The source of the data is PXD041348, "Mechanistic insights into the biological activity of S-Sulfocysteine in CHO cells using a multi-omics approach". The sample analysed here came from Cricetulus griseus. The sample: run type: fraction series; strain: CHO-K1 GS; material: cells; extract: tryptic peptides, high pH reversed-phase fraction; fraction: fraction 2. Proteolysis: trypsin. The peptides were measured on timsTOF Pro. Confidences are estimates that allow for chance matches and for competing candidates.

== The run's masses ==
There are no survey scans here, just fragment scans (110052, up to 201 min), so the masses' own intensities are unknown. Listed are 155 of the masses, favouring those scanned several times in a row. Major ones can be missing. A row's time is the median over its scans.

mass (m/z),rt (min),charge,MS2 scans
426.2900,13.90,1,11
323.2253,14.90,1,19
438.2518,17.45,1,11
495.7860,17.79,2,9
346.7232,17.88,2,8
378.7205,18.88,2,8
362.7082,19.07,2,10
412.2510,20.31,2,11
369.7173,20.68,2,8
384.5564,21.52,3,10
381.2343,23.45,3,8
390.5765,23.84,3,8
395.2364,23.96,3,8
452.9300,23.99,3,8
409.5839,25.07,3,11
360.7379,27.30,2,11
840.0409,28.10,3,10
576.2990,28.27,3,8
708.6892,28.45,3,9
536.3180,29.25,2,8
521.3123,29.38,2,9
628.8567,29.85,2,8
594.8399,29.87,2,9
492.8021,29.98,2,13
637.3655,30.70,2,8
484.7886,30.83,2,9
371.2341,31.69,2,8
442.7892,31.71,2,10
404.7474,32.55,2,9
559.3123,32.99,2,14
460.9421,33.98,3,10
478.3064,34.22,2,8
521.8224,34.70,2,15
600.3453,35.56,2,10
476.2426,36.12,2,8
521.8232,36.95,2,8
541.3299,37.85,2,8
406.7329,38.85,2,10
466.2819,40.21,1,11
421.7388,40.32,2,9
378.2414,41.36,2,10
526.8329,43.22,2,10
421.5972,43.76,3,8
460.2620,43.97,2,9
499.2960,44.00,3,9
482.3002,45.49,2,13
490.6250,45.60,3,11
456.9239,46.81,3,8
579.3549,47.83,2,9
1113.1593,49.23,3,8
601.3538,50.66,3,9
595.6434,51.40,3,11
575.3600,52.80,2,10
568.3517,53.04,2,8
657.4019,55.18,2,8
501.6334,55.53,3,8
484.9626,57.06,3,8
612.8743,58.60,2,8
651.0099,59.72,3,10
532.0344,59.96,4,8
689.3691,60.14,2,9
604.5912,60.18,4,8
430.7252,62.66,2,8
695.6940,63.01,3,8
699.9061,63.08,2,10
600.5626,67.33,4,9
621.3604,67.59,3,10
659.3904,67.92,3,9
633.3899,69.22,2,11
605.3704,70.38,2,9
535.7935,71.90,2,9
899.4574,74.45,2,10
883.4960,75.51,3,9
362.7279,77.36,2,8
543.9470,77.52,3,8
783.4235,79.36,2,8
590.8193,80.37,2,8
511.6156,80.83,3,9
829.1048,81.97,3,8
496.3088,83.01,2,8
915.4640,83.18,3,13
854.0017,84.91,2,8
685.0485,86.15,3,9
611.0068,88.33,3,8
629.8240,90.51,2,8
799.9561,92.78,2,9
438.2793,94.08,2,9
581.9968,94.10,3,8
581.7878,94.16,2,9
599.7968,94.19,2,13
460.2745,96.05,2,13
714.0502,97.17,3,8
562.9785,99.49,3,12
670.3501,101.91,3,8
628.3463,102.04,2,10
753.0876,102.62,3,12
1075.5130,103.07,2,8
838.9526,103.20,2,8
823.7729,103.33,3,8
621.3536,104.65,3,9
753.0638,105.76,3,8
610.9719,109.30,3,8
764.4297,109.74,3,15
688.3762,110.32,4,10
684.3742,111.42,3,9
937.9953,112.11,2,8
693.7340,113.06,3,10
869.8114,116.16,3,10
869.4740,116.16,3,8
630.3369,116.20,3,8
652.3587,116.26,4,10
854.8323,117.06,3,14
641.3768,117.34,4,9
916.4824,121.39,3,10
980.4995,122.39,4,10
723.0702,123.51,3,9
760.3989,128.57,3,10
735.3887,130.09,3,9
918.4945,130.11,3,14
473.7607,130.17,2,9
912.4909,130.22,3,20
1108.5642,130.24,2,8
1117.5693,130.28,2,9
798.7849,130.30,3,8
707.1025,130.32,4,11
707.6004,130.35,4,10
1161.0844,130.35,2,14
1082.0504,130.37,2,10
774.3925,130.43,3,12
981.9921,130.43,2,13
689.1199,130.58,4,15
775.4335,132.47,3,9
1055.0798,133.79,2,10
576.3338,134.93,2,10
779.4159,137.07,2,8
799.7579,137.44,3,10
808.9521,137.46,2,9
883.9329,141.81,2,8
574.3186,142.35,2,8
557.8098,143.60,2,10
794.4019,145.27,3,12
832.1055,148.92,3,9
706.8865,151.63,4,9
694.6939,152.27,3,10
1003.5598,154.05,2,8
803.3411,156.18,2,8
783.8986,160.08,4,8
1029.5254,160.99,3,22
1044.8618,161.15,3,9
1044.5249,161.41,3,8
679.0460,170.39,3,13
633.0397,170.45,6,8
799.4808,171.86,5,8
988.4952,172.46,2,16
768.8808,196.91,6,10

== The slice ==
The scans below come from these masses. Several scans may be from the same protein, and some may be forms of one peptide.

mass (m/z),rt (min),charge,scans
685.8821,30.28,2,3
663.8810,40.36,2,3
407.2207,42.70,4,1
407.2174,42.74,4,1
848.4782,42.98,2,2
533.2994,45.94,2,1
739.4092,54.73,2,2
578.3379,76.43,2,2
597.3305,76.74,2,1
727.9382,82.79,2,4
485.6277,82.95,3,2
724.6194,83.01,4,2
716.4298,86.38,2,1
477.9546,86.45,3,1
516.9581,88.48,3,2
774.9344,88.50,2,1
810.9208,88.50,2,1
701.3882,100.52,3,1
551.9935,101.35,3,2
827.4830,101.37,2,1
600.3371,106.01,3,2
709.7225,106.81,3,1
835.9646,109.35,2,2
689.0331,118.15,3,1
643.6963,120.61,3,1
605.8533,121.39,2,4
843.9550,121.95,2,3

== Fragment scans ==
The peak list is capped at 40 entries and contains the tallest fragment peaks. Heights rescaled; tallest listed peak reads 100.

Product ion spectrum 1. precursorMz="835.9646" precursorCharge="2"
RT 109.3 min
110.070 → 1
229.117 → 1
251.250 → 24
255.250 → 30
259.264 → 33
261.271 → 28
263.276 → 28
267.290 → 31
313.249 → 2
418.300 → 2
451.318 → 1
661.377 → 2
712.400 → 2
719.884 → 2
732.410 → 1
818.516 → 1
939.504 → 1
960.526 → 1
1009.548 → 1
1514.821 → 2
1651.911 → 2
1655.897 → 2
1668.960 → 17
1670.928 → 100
Fragment annotation: 451.318 is y1, 939.504 is y5, 418.300 is b1, 661.377 is b3, 732.410 is b4, 960.526 is b6
Candidates, best first: {"[TMTpro]-IQDAIDMEK[TMTpro]": "fairly high, 85%", "something unlisted": "very low, 15%"}
Source protein: ATP synthase subunit b (Atp5pb, A0A8C2M2B3)

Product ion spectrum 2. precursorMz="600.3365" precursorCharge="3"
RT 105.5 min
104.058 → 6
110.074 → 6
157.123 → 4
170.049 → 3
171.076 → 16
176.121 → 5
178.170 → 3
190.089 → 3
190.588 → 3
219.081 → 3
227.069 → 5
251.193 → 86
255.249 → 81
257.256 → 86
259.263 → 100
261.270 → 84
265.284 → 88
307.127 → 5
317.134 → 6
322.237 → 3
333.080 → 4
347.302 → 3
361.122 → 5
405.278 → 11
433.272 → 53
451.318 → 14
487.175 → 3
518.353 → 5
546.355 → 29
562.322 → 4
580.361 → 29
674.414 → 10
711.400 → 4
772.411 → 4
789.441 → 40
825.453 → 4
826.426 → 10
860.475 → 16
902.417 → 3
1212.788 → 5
Relative to scan 1, this peptide measures about 128.07 Da heavier. Recurring here: that scan's y1. Shifted by that mass: scan 1's b3 to 789.441 (b4 here), b4 to 860.475 (b5 here).
Fragment annotation: 451.318 is y1, 580.361 is y2, 711.400 is y3, 826.426 is y4, 433.272 is b1, 546.355 is b2, 674.414 is b3, 789.441 is b4, 860.475 is b5, 772.411 is b4-NH3, 405.278 is a1
Candidates, best first: {"[TMTpro]-QIQDAIDMEK[TMTpro]": "high, 99%"}
Source protein: ATP synthase subunit b (Atp5pb, A0A8C2M2B3)

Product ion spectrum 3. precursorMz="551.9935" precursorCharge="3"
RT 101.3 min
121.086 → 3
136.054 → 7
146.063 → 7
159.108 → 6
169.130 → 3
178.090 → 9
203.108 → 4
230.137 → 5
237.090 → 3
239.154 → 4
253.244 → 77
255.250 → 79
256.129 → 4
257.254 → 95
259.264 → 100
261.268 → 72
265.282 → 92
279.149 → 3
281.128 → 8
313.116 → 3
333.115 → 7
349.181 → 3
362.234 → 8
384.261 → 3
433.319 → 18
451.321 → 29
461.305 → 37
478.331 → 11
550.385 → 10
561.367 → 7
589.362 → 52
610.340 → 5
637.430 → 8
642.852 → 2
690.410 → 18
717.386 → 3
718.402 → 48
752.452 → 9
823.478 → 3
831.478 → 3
Fragment annotation: 451.321 is y1, 550.385 is y2, 637.430 is y3, 752.452 is y4, 823.478 is y5, 362.234 is b1, 461.305 is b2, 589.362 is b3, 718.402 is b4, 831.478 is b5, 561.367 is a3, 690.410 is a4
Candidates, best first: {"[TMTpro]-GVQEIADSVK[TMTpro]": "high, 99%"}
Source protein: Dihydrolipoamide acetyltransferase component of pyruvate dehydrogenase complex (Pdhx, A0A9J7GBZ7)

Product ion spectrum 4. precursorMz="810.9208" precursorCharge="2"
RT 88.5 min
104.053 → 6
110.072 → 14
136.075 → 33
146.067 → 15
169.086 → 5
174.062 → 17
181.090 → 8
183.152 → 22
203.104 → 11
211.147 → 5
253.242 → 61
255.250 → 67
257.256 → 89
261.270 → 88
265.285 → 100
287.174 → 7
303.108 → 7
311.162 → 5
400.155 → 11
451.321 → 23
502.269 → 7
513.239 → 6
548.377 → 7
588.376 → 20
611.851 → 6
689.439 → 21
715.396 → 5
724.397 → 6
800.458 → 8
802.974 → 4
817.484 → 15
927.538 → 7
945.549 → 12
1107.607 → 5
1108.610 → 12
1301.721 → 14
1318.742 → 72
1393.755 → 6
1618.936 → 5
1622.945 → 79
Fragment annotation: 451.321 is y1, 588.376 is y2, 689.439 is y3, 817.484 is y4, 945.549 is y5, 1108.610 is y6, 1318.742 is y8, 724.397 is y9^2, 400.155 is b3, 513.239 is b4, 800.458 is y4-NH3, 927.538 is y5-H2O, 1301.721 is y8-NH3, 715.396 is y9-H2O^2, 502.269 is int. PLYQ, 104.053 is immonium M, 110.072 is immonium H, 136.075 is immonium Y
Candidates, best first: {"[Acetyl]-MEPLYQQTHK[TMTpro]": "high, 99%"}
Source protein: Golgi SNAP receptor complex member 2 (Gosr2, A0A8C2MW78)

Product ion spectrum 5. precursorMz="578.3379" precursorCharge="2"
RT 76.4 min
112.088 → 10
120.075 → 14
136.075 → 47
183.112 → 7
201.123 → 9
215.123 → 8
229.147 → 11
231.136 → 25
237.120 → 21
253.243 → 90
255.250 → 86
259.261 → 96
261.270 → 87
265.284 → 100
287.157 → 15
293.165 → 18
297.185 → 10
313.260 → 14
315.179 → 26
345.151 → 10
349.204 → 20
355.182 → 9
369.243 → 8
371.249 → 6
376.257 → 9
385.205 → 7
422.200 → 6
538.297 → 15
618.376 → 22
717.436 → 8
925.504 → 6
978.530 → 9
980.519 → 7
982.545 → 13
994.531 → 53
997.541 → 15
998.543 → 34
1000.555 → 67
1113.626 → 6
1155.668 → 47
Fragment annotation: nothing assigned
Candidates, best first: no reliable match

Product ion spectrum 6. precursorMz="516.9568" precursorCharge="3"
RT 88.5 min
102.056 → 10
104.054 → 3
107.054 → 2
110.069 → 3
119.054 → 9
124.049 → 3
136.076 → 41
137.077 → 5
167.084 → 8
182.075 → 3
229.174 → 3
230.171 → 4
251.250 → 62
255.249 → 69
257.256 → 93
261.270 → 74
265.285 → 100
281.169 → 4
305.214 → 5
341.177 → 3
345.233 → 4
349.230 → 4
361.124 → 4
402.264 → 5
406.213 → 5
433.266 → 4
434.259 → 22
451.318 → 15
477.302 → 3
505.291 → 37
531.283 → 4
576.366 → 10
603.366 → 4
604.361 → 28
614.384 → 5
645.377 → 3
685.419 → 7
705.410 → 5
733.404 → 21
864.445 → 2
Fragment annotation: 451.318 is y1, 614.384 is y2, 685.419 is y3, 434.259 is b1, 505.291 is b2, 604.361 is b3, 733.404 is b4, 864.445 is b5, 477.302 is a2, 576.366 is a3, 705.410 is a4, 102.056 is immonium E, 104.054 is immonium M, 136.076 is immonium Y, 305.214 is tag ion
Candidates, best first: {"[TMTpro]-EAVEMAYK[TMTpro]": "high, 99%"}
Source protein: Ubiquitin carboxyl-terminal hydrolase 47 (Usp47, A0A9J7FV92)

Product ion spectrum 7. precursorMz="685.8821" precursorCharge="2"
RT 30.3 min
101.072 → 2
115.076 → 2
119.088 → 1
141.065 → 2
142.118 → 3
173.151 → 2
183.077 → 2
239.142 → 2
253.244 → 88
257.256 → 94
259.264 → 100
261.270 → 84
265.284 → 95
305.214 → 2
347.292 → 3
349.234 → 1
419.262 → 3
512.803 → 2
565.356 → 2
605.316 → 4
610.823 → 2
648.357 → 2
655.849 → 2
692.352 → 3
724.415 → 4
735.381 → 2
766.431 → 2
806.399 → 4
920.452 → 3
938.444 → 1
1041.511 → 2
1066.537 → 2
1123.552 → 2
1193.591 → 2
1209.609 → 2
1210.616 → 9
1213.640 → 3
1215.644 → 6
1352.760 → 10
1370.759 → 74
Fragment annotation: 565.356 is y2, 766.431 is y4, 419.262 is b1, 605.316 is b3, 692.352 is b4, 806.399 is b5, 920.452 is b6, 305.214 is tag ion
Candidates, best first: {"[TMTpro]-NADSNNK[TMTpro]": "medium, 70%", "something unlisted": "very low, 30%"}
Source protein: DNA-dependent protein kinase catalytic subunit (Prkdc, A0A9J7FV80), if the peptide is right

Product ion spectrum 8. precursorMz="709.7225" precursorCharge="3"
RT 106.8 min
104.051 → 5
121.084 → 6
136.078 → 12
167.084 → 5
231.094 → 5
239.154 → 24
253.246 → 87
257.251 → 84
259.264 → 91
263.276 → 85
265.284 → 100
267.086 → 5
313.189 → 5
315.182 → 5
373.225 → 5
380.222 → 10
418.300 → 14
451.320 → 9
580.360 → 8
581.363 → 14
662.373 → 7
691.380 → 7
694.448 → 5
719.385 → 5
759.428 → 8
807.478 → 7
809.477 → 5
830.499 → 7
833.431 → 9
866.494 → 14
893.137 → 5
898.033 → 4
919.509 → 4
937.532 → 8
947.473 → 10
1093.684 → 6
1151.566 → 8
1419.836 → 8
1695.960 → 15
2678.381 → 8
Fragment annotation: 418.300 is b1, 581.363 is b2, 694.448 is b3, 809.477 is b4, 866.494 is b5, 937.532 is b6, 1695.960 is b10, 136.078 is immonium Y
Candidates, best first: {"[TMTpro]-IYLDGAPNK[TMTpro]DVAQD": "fairly high, 90%"}
Source protein: Ubiquitin carboxyl-terminal hydrolase 47 (Usp47, A0A9J7FV92)
Probable co-eluting peptide: [TMTpro]-IEDGNNFGVAVQEK[TMTpro] [z=3] - 451.320 is y1, 580.360 is y2, 662.373 is b3, 833.431 is b5, 947.473 is b6, 1151.566 is b8

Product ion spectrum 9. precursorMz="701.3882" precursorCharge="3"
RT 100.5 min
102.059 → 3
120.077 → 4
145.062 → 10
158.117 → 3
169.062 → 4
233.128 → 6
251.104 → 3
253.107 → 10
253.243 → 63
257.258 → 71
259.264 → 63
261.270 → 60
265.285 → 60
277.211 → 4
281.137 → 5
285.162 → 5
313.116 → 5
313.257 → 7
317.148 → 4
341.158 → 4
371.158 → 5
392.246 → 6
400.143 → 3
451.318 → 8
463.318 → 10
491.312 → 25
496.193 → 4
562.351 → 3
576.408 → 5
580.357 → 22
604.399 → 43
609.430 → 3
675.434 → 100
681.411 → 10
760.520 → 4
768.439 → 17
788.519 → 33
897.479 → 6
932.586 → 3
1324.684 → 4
Fragment annotation: 451.318 is y1, 580.357 is y2, 681.411 is y3, 768.439 is y4, 897.479 is y5, 392.246 is b1, 491.312 is b2, 604.399 is b3, 675.434 is b4, 788.519 is b5, 932.586 is b7, 562.351 is y2-H2O, 463.318 is a2, 576.408 is a3, 760.520 is a5, 145.062 is int. SG
Candidates, best first: {"[TMTpro]-SVLALSGSDAESTEK[TMTpro]": "high, 99%"}
Source protein: DNA-dependent protein kinase catalytic subunit (Prkdc, A0A9J7FV80)

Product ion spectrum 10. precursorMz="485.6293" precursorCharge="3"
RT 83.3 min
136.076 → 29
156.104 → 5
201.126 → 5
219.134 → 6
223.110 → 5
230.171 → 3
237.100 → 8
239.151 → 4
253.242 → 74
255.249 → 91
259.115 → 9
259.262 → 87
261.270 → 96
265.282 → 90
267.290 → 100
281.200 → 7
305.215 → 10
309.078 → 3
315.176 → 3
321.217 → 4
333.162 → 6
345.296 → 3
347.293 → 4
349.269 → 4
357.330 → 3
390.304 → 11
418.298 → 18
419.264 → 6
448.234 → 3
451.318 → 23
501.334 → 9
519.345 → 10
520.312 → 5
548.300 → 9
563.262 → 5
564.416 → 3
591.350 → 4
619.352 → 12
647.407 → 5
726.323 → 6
Fragment annotation: 451.318 is y1, 418.298 is b1, 519.345 is b2, 647.407 is b3, 501.334 is b2-H2O, 390.304 is a1, 305.215 is tag ion
Candidates, best first: {"[TMTpro]-ITQEDIK[TMTpro]": "fairly high, 90%"}
Source protein: Ubiquitin carboxyl-terminal hydrolase 47 (Usp47, A0A9J7FV92)

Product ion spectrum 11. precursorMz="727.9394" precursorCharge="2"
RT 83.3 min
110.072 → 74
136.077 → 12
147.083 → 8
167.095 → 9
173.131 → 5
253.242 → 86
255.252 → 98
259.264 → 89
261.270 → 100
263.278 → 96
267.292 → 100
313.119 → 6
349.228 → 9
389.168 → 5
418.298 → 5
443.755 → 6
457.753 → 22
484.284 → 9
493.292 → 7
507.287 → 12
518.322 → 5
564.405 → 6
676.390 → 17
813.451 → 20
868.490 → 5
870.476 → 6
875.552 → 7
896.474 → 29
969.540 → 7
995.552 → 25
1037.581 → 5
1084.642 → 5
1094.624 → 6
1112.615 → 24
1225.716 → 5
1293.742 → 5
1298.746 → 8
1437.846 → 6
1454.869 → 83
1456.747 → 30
Fragment annotation: 564.405 is y2, 1037.581 is y6, 418.298 is b1, 1454.869 is precursor
Candidates, best first: {"[TMTpro]-ITQEDIK[TMTpro]": "fairly high, 85%", "something unlisted": "very low, 15%"}
Source protein: Ubiquitin carboxyl-terminal hydrolase 47 (Usp47, A0A9J7FV92)

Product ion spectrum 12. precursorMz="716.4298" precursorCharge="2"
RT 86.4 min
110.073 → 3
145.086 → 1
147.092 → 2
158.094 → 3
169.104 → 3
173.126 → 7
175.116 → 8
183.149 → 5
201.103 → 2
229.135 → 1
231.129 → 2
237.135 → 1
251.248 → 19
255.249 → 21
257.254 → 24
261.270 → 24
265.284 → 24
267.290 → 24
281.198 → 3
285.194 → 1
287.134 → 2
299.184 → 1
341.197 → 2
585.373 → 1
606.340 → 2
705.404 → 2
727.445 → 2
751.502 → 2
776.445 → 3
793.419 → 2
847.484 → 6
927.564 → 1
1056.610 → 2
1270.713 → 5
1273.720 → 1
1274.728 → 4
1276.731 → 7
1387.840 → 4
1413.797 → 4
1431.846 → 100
Fragment annotation: 175.116 is y1, 585.373 is y5, 727.445 is y7, 927.564 is y9, 1056.610 is y10, 606.340 is b3, 705.404 is b4, 776.445 is b5, 847.484 is b6, 158.094 is y1-NH3, 1431.846 is precursor
Candidates, best first: {"[TMTpro]-AETVAAPITVR": "fairly high, 90%"}
Source protein: Ubiquitin carboxyl-terminal hydrolase 47 (Usp47, A0A9J7FV92)

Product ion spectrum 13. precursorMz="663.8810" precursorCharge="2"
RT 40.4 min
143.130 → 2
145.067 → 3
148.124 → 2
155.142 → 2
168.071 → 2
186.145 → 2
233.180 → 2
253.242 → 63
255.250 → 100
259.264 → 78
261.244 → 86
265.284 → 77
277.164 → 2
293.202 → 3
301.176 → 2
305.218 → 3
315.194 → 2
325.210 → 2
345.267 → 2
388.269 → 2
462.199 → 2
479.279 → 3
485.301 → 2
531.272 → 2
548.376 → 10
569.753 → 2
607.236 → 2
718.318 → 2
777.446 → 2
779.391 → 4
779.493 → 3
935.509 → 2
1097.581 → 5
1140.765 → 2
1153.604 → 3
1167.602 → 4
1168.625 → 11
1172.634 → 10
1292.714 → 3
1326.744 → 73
Fragment annotation: 548.376 is y2, 777.446 is y4, 935.509 is y6, 479.279 is b2, 779.391 is b5, 305.218 is tag ion
Candidates, best first: {"[TMTpro]-SSADNPK[TMTpro]": "low, 50%", "something unlisted": "low, 50%"}
Source protein: DNA-dependent protein kinase catalytic subunit (Prkdc, A0A9J7FV80), if the peptide is right

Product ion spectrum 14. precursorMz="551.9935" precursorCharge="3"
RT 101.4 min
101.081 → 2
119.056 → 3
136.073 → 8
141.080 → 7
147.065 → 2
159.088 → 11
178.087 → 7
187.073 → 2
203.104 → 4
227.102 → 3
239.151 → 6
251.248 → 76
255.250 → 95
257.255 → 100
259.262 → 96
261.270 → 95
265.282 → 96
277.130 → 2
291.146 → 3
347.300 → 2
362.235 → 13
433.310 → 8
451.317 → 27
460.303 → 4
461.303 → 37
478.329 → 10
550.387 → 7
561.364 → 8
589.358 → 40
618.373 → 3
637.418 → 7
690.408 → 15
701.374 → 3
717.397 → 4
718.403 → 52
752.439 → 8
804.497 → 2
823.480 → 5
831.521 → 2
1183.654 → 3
Same precursor as scan 3 and at about the same time. Shared peaks include that scan's b2, b3, b4, y1, y2, y3, y4 and y5.
Fragment annotation: 451.317 is y1, 550.387 is y2, 637.418 is y3, 752.439 is y4, 823.480 is y5, 362.235 is b1, 461.303 is b2, 589.358 is b3, 718.403 is b4, 701.374 is b4-NH3, 433.310 is a2, 561.364 is a3, 690.408 is a4
Candidates, best first: {"[TMTpro]-GVQEIADSVK[TMTpro]": "high, 99%"}
Source protein: Dihydrolipoamide acetyltransferase component of pyruvate dehydrogenase complex (Pdhx, A0A9J7GBZ7)

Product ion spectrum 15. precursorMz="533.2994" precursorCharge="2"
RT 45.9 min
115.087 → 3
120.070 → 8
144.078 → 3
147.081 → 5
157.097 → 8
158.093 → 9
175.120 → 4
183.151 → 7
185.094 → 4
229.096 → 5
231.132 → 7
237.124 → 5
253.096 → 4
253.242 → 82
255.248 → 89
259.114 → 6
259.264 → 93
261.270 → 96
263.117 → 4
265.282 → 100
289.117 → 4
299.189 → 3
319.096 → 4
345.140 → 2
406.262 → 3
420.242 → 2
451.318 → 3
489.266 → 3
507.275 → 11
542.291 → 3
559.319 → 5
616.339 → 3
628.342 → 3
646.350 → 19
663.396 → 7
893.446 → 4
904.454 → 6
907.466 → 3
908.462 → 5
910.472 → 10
Fragment annotation: 175.120 is y1, 559.319 is y5, 646.350 is y6, 420.242 is b1, 507.275 is b2, 158.093 is y1-NH3, 542.291 is y5-NH3, 628.342 is y6-H2O, 489.266 is b2-H2O
Candidates, best first: {"[TMTpro]-DSPLSSR": "fairly high, 90%"}
Source protein: Heat shock protein beta-8 (Hspb8, G3GU64)

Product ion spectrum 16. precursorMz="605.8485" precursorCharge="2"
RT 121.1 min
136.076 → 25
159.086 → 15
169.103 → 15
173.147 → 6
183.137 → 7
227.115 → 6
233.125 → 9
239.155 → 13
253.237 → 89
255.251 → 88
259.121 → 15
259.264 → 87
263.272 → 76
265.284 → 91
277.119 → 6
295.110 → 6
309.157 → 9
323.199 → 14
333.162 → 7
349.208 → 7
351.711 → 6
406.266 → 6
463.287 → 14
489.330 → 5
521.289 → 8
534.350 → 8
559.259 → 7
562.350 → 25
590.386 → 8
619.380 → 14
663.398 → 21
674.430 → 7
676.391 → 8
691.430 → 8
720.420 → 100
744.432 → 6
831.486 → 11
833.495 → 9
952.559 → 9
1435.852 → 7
Fragment annotation: 406.266 is b1, 463.287 is b2, 562.350 is b3, 663.398 is b4, 720.420 is b5, 534.350 is a3, 136.076 is immonium Y
Candidates, best first: {"[TMTpro]-TGVTGPYVL": "fairly high, 90%"}
Source protein: ATP synthase subunit b (Atp5pb, A0A8C2M2B3)

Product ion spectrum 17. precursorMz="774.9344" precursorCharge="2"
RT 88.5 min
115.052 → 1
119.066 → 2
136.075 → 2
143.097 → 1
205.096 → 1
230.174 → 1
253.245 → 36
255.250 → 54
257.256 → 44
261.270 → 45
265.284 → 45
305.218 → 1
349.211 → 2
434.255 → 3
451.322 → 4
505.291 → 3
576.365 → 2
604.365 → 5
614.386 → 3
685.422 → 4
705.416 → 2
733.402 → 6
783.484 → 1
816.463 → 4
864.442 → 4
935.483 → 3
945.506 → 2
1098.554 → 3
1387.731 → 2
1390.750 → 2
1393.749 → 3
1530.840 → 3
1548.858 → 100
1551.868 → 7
The same neutral mass as scan 6, in a different charge state and at about the same time. Shared peaks include scan 6's b1, b2, b3, b4, b5, y1, y2 and y3.
Fragment annotation: 451.322 is y1, 614.386 is y2, 685.422 is y3, 816.463 is y4, 945.506 is y5, 434.255 is b1, 505.291 is b2, 604.365 is b3, 733.402 is b4, 864.442 is b5, 935.483 is b6, 1098.554 is b7, 576.365 is a3, 705.416 is a4, 1548.858 is precursor, 136.075 is immonium Y, 305.218 is tag ion
Candidates, best first: {"[TMTpro]-EAVEMAYK[TMTpro]": "fairly high, 90%"}
Source protein: Ubiquitin carboxyl-terminal hydrolase 47 (Usp47, A0A9J7FV92)

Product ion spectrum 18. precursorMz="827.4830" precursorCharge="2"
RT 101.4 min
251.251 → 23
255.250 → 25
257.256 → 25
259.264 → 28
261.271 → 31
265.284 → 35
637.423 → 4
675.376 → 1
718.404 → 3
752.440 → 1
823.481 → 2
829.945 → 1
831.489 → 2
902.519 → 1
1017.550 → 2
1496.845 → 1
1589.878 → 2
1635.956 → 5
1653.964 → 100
The same neutral mass as scan 3, in a different charge state and at about the same time. Shared peaks include that scan's b4, b5, y3, y4 and y5.
Fragment annotation: 637.423 is y3, 752.440 is y4, 823.481 is y5, 718.404 is b4, 831.489 is b5, 902.519 is b6, 1017.550 is b7, 1653.964 is precursor
Candidates, best first: {"[TMTpro]-GVQEIADSVK[TMTpro]": "fairly high, 90%"}
Source protein: Dihydrolipoamide acetyltransferase component of pyruvate dehydrogenase complex (Pdhx, A0A9J7GBZ7)

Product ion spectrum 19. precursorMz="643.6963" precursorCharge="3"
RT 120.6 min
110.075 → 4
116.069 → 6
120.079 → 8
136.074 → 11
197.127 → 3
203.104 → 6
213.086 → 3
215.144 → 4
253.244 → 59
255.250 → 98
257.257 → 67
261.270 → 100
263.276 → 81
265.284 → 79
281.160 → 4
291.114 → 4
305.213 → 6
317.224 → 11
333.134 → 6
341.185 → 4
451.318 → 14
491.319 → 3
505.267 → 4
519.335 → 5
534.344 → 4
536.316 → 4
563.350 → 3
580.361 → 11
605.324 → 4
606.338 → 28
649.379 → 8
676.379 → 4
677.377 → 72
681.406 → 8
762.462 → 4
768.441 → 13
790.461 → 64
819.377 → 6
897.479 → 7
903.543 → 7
Fragment annotation: 451.318 is y1, 580.361 is y2, 681.406 is y3, 768.441 is y4, 897.479 is y5, 491.319 is b2, 606.338 is b3, 677.377 is b4, 790.461 is b5, 903.543 is b6, 649.379 is a4, 762.462 is a5, 305.213 is tag ion
Candidates, best first: {"[TMTpro]-SVDAILEESTEK[TMTpro]": "high, 99%"}
Source protein: Ubiquitin carboxyl-terminal hydrolase 47 (Usp47, A0A9J7FV92)

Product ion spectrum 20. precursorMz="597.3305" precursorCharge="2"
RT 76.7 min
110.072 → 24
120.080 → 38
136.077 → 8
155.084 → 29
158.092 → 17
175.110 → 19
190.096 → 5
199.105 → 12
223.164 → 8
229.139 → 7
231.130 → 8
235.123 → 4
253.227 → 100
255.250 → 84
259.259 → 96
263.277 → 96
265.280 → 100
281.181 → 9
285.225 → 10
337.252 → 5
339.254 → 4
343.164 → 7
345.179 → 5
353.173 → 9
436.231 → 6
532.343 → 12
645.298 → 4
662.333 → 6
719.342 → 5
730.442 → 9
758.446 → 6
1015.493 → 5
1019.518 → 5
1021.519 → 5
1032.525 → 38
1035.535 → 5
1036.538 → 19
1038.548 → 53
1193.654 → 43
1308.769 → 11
Fragment annotation: 436.231 is y3, 662.333 is y5, 719.342 is y6, 532.343 is b3, 758.446 is b5, 158.092 is y1-NH3, 645.298 is y5-NH3, 730.442 is a5, 120.080 is immonium F
Candidates, best first: {"[TMTpro]-GLGPENFR": "fairly high, 90%"}
Source protein: Transmembrane protein 97 (Tmem97, A0A3L7GLR1)

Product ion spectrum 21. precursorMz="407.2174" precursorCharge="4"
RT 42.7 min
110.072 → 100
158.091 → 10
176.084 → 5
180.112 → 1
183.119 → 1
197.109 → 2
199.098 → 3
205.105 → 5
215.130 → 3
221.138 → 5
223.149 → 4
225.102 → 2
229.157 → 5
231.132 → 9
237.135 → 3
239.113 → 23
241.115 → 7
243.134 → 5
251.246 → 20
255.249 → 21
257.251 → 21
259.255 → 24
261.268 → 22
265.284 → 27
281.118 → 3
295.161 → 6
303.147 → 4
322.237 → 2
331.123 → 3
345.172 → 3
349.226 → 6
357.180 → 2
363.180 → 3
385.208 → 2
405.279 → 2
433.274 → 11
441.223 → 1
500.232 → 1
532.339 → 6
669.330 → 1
Fragment annotation: 363.180 is y3, 500.232 is y4, 239.113 is y6^3, 433.274 is b1, 532.339 is b2, 158.091 is y1-NH3, 405.279 is a1, 237.135 is int. VH, 243.134 is int. EI, 110.072 is immonium H
Candidates, best first: {"[TMTpro]-QVHEIQSHMGR": "high, 98%"}
Source protein: Golgi SNAP receptor complex member 2 (Gosr2, A0A8C2MW78)

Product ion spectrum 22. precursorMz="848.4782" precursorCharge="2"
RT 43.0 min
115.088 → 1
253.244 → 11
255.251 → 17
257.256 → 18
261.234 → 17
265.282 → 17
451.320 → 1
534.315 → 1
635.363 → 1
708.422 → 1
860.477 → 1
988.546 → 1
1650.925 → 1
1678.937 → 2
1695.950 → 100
Fragment annotation: 451.320 is y1, 708.422 is y3, 534.315 is b2, 635.363 is b3, 860.477 is b5, 988.546 is b6, 1695.950 is precursor
Candidates, best first: {"[TMTpro]-QTTPQQQEK[TMTpro]": "fairly high, 90%"}
Source protein: DNA-dependent protein kinase catalytic subunit (Prkdc, A0A9J7FV80)

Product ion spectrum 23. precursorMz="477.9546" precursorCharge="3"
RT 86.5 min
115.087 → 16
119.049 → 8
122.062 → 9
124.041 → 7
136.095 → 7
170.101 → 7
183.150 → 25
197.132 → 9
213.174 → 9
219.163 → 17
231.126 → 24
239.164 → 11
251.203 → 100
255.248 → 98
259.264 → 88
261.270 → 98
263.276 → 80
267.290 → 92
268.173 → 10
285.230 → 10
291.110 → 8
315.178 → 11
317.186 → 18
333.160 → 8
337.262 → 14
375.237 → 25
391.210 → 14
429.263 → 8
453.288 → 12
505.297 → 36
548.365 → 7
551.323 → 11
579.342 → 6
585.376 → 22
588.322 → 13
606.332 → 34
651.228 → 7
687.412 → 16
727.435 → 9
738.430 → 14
Fragment annotation: 375.237 is y3, 585.376 is y5, 505.297 is b2, 687.412 is b4-H2O
Candidates, best first: {"[TMTpro]-AETVAAPITVR": "high, 98%"}
Source protein: Ubiquitin carboxyl-terminal hydrolase 47 (Usp47, A0A9J7FV92)

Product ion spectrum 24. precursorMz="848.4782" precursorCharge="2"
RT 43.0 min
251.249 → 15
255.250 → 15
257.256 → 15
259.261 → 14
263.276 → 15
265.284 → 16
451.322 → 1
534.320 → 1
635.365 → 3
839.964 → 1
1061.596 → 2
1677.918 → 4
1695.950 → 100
Same precursor as scan 22 and at about the same time. Shared peaks include scan 22's b2, b3 and y1.
Fragment annotation: 451.322 is y1, 1061.596 is y6, 534.320 is b2, 635.365 is b3, 839.964 is precursor-NH3^2, 1695.950 is precursor
Candidates, best first: {"[TMTpro]-QTTPQQQEK[TMTpro]": "fairly high, 90%"}
Source protein: DNA-dependent protein kinase catalytic subunit (Prkdc, A0A9J7FV80)

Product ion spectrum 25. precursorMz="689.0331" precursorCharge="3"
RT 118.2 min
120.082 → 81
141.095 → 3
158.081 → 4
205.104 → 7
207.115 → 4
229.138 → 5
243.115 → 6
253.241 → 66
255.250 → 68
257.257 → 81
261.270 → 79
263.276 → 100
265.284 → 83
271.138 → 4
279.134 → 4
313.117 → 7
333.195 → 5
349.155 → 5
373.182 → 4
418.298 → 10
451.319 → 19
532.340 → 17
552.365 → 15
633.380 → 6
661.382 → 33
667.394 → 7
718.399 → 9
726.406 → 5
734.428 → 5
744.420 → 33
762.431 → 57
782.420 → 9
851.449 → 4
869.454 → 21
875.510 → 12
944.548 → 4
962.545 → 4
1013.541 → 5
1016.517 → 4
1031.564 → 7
Fragment annotation: 451.319 is y1, 552.365 is y2, 667.394 is y3, 782.420 is y4, 869.454 is y5, 1016.517 is y6, 418.298 is b1, 532.340 is b2, 661.382 is b3, 762.431 is b4, 875.510 is b5, 962.545 is b6, 851.449 is y5-H2O, 744.420 is b4-H2O, 1031.564 is b7-H2O, 120.082 is immonium F
Candidates, best first: {"[TMTpro]-LNETLSSFSDDTK[TMTpro]": "high, 99%"}
Source protein: Ubiquitin carboxyl-terminal hydrolase 47 (Usp47, A0A9J7FV92)

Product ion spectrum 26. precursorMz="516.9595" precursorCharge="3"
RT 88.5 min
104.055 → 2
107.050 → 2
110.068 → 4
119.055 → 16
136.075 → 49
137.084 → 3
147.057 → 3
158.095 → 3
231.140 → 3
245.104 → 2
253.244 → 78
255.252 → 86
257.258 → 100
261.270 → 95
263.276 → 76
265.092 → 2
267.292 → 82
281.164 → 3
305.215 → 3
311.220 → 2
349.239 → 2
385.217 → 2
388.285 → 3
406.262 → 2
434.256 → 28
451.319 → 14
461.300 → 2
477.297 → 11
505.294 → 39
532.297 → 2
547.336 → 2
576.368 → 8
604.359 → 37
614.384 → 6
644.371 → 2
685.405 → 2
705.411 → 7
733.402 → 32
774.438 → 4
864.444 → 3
Same neutral mass as scan 17, at another charge and at about the same time. Recurring here: scan 17's b1, b2, b3, b4, b5, y1 and y2.
Fragment annotation: 451.319 is y1, 614.384 is y2, 434.256 is b1, 505.294 is b2, 604.359 is b3, 733.402 is b4, 864.444 is b5, 406.262 is a1, 477.297 is a2, 576.368 is a3, 705.411 is a4, 104.055 is immonium M, 136.075 is immonium Y, 305.215 is tag ion
Candidates, best first: {"[TMTpro]-EAVEMAYK[TMTpro]": "high, 99%"}
Source protein: Ubiquitin carboxyl-terminal hydrolase 47 (Usp47, A0A9J7FV92)

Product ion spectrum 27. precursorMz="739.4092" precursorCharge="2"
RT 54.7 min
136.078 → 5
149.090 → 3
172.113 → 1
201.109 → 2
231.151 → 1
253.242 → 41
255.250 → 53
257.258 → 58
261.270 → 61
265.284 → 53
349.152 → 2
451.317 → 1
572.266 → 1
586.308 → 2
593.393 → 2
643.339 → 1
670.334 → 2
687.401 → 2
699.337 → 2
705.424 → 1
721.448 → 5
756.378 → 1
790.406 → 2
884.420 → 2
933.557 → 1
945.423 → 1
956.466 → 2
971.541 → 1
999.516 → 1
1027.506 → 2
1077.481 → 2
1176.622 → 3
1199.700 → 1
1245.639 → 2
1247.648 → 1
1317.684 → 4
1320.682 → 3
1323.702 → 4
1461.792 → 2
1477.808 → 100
Fragment annotation: 451.317 is y1, 593.393 is y3, 721.448 is y4, 971.541 is y6, 670.334 is b3, 956.466 is b6, 1027.506 is b7, 1477.808 is precursor, 136.078 is immonium Y
Candidates, best first: {"[TMTpro]-SDYSQAAK[TMTpro]": "fairly high, 90%"}
Source protein: DNA-dependent protein kinase catalytic subunit (Prkdc, A0A9J7FV80)

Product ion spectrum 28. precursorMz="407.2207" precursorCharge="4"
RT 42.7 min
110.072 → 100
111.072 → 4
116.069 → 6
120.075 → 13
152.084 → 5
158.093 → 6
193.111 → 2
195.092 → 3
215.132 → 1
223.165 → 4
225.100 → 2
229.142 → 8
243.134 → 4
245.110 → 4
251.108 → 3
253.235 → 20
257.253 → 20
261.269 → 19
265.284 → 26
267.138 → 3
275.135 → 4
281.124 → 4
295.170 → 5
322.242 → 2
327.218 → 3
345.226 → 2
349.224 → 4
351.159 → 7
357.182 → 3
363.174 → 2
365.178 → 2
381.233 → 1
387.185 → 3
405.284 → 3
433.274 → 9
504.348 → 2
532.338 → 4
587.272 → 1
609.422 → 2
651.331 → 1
The same precursor as scan 21 and at about the same time. Recurring here: scan 21's b1, b2 and y3.
Fragment annotation: 363.174 is y3, 587.272 is y5, 433.274 is b1, 532.338 is b2, 158.093 is y1-NH3, 405.284 is a1, 504.348 is a2, 225.100 is int. SH, 243.134 is int. EI, 110.072 is immonium H
Candidates, best first: {"[TMTpro]-QVHEIQSHMGR": "fairly high, 90%"}
Source protein: Golgi SNAP receptor complex member 2 (Gosr2, A0A8C2MW78)

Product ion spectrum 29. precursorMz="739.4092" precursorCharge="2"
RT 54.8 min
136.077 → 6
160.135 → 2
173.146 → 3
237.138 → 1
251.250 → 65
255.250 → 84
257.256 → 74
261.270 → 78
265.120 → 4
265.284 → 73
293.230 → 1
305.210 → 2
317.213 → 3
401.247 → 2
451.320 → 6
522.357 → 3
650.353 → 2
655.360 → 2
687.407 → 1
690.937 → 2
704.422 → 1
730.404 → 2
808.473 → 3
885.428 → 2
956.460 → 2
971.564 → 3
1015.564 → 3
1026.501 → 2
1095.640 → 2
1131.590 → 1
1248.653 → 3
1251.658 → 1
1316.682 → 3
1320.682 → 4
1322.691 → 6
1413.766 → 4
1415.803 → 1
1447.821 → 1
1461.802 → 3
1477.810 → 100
Fragment annotation: 451.320 is y1, 522.357 is y2, 808.473 is y5, 971.564 is y6, 885.428 is b5, 956.460 is b6, 704.422 is y4-NH3, 730.404 is precursor-H2O^2, 1477.810 is precursor, 136.077 is immonium Y
Candidates, best first: {"[TMTpro]-SDYSQAAK[TMTpro]": "fairly high, 90%"}
Source protein: DNA-dependent protein kinase catalytic subunit (Prkdc, A0A9J7FV80)

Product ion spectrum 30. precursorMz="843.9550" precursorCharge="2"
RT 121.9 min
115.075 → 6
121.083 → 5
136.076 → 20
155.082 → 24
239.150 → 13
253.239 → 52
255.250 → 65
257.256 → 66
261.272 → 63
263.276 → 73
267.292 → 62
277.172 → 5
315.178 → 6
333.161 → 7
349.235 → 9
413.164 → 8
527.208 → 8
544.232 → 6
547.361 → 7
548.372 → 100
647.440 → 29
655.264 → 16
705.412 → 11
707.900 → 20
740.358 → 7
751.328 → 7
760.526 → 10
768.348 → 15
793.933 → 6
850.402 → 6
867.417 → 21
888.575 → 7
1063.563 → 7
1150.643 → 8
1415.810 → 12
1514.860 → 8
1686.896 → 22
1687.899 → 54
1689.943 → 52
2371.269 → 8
Fragment annotation: 548.372 is y2, 647.440 is y3, 760.526 is y4, 888.575 is y5, 707.900 is y10^2, 1686.896 is precursor
Candidates, best first: {"[Acetyl]-MVPGEENQLVPK[TMTpro]": "fairly high, 90%"}
Source protein: Ubiquitin carboxyl-terminal hydrolase 47 (Usp47, A0A9J7FV92)

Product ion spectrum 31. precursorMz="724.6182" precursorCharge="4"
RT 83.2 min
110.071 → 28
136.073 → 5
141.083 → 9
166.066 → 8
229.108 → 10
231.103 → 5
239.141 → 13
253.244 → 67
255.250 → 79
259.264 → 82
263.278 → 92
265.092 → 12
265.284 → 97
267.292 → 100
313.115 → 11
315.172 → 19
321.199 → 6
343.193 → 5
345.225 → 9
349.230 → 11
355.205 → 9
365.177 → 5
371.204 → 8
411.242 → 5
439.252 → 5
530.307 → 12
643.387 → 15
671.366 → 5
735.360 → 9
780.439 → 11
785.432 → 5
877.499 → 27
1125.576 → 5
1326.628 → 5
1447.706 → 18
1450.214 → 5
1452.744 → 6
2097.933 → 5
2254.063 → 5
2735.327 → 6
Fragment annotation: 345.225 is y3, 530.307 is y5, 643.387 is y6, 780.439 is y7, 877.499 is y8, 439.252 is y8^2, 1326.628 is y12, 785.432 is b8^2, 1452.744 is b7-H2O, 110.071 is immonium H
Candidates, best first: {"[TMTpro]-QMEK[TMTpro]DETVSDC[Carbamidomethyl]SPHIANIGR": "fairly high, 90%"}
Source protein: F-actin-capping protein subunit beta (H671_2g6288, A0A061II46)

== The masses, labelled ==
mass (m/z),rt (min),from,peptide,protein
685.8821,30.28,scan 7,[TMTpro]-NADSNNK[TMTpro] (uncertain),"Prkdc, if the peptide is right"
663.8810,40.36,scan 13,[TMTpro]-SSADNPK[TMTpro] (uncertain),"Prkdc, if the peptide is right"
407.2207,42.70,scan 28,[TMTpro]-QVHEIQSHMGR,Gosr2
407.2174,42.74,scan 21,[TMTpro]-QVHEIQSHMGR,Gosr2
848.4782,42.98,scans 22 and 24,[TMTpro]-QTTPQQQEK[TMTpro],Prkdc
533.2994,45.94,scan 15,[TMTpro]-DSPLSSR,Hspb8
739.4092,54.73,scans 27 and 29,[TMTpro]-SDYSQAAK[TMTpro],Prkdc
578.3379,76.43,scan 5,unlabelled,-
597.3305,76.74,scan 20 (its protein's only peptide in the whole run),[TMTpro]-GLGPENFR,Tmem97 (rests on one peptide)
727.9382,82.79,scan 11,[TMTpro]-ITQEDIK[TMTpro],Usp47
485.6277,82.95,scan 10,[TMTpro]-ITQEDIK[TMTpro],Usp47
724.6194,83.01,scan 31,[TMTpro]-QMEK[TMTpro]DETVSDC[Carbamidomethyl]SPHIANIGR,F-actin-capping protein subunit beta (A0A061II46)
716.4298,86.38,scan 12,[TMTpro]-AETVAAPITVR,Usp47
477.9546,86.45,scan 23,[TMTpro]-AETVAAPITVR,Usp47
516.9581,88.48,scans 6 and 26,[TMTpro]-EAVEMAYK[TMTpro],Usp47
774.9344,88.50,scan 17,[TMTpro]-EAVEMAYK[TMTpro],Usp47
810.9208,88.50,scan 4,[Acetyl]-MEPLYQQTHK[TMTpro],Gosr2
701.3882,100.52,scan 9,[TMTpro]-SVLALSGSDAESTEK[TMTpro],Prkdc
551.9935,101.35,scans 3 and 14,[TMTpro]-GVQEIADSVK[TMTpro],Pdhx
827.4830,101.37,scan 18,[TMTpro]-GVQEIADSVK[TMTpro],Pdhx
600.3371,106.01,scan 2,[TMTpro]-QIQDAIDMEK[TMTpro],Atp5pb
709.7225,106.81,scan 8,[TMTpro]-IYLDGAPNK[TMTpro]DVAQD,Usp47
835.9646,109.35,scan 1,[TMTpro]-IQDAIDMEK[TMTpro],Atp5pb
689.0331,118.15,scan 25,[TMTpro]-LNETLSSFSDDTK[TMTpro],Usp47
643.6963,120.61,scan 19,[TMTpro]-SVDAILEESTEK[TMTpro],Usp47
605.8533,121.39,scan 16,[TMTpro]-TGVTGPYVL,Atp5pb
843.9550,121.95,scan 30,[Acetyl]-MVPGEENQLVPK[TMTpro],Usp47

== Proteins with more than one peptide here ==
- Scans 1, 2 and 16: 3 peptides of ATP synthase subunit b (Atp5pb, A0A8C2M2B3). These scans cover residues 72-80 and 146-155 of its 257 residues.
- Scans 4, 21 and 28: 2 peptides of Golgi SNAP receptor complex member 2 (Gosr2, A0A8C2MW78). These scans cover residues 1-21 of its 212 residues.
- Scans 6, 8, 10, 11, 12, 17, 19, 23, 25, 26 and 30: 7 peptides of Ubiquitin carboxyl-terminal hydrolase 47 (Usp47, A0A9J7FV92). These scans cover residues 1-12, 527-533, 636-643, 725-735, 868-879, 1097-1109 and 1362-1375 of its 1375 residues.
- Scans 9, 22, 24, 27 and 29: 3 peptides of DNA-dependent protein kinase catalytic subunit (Prkdc, A0A9J7FV80). These scans cover residues 1048-1056, 2971-2978 and 3366-3380 of its 4135 residues. Scans 7 and 13 may belong here too.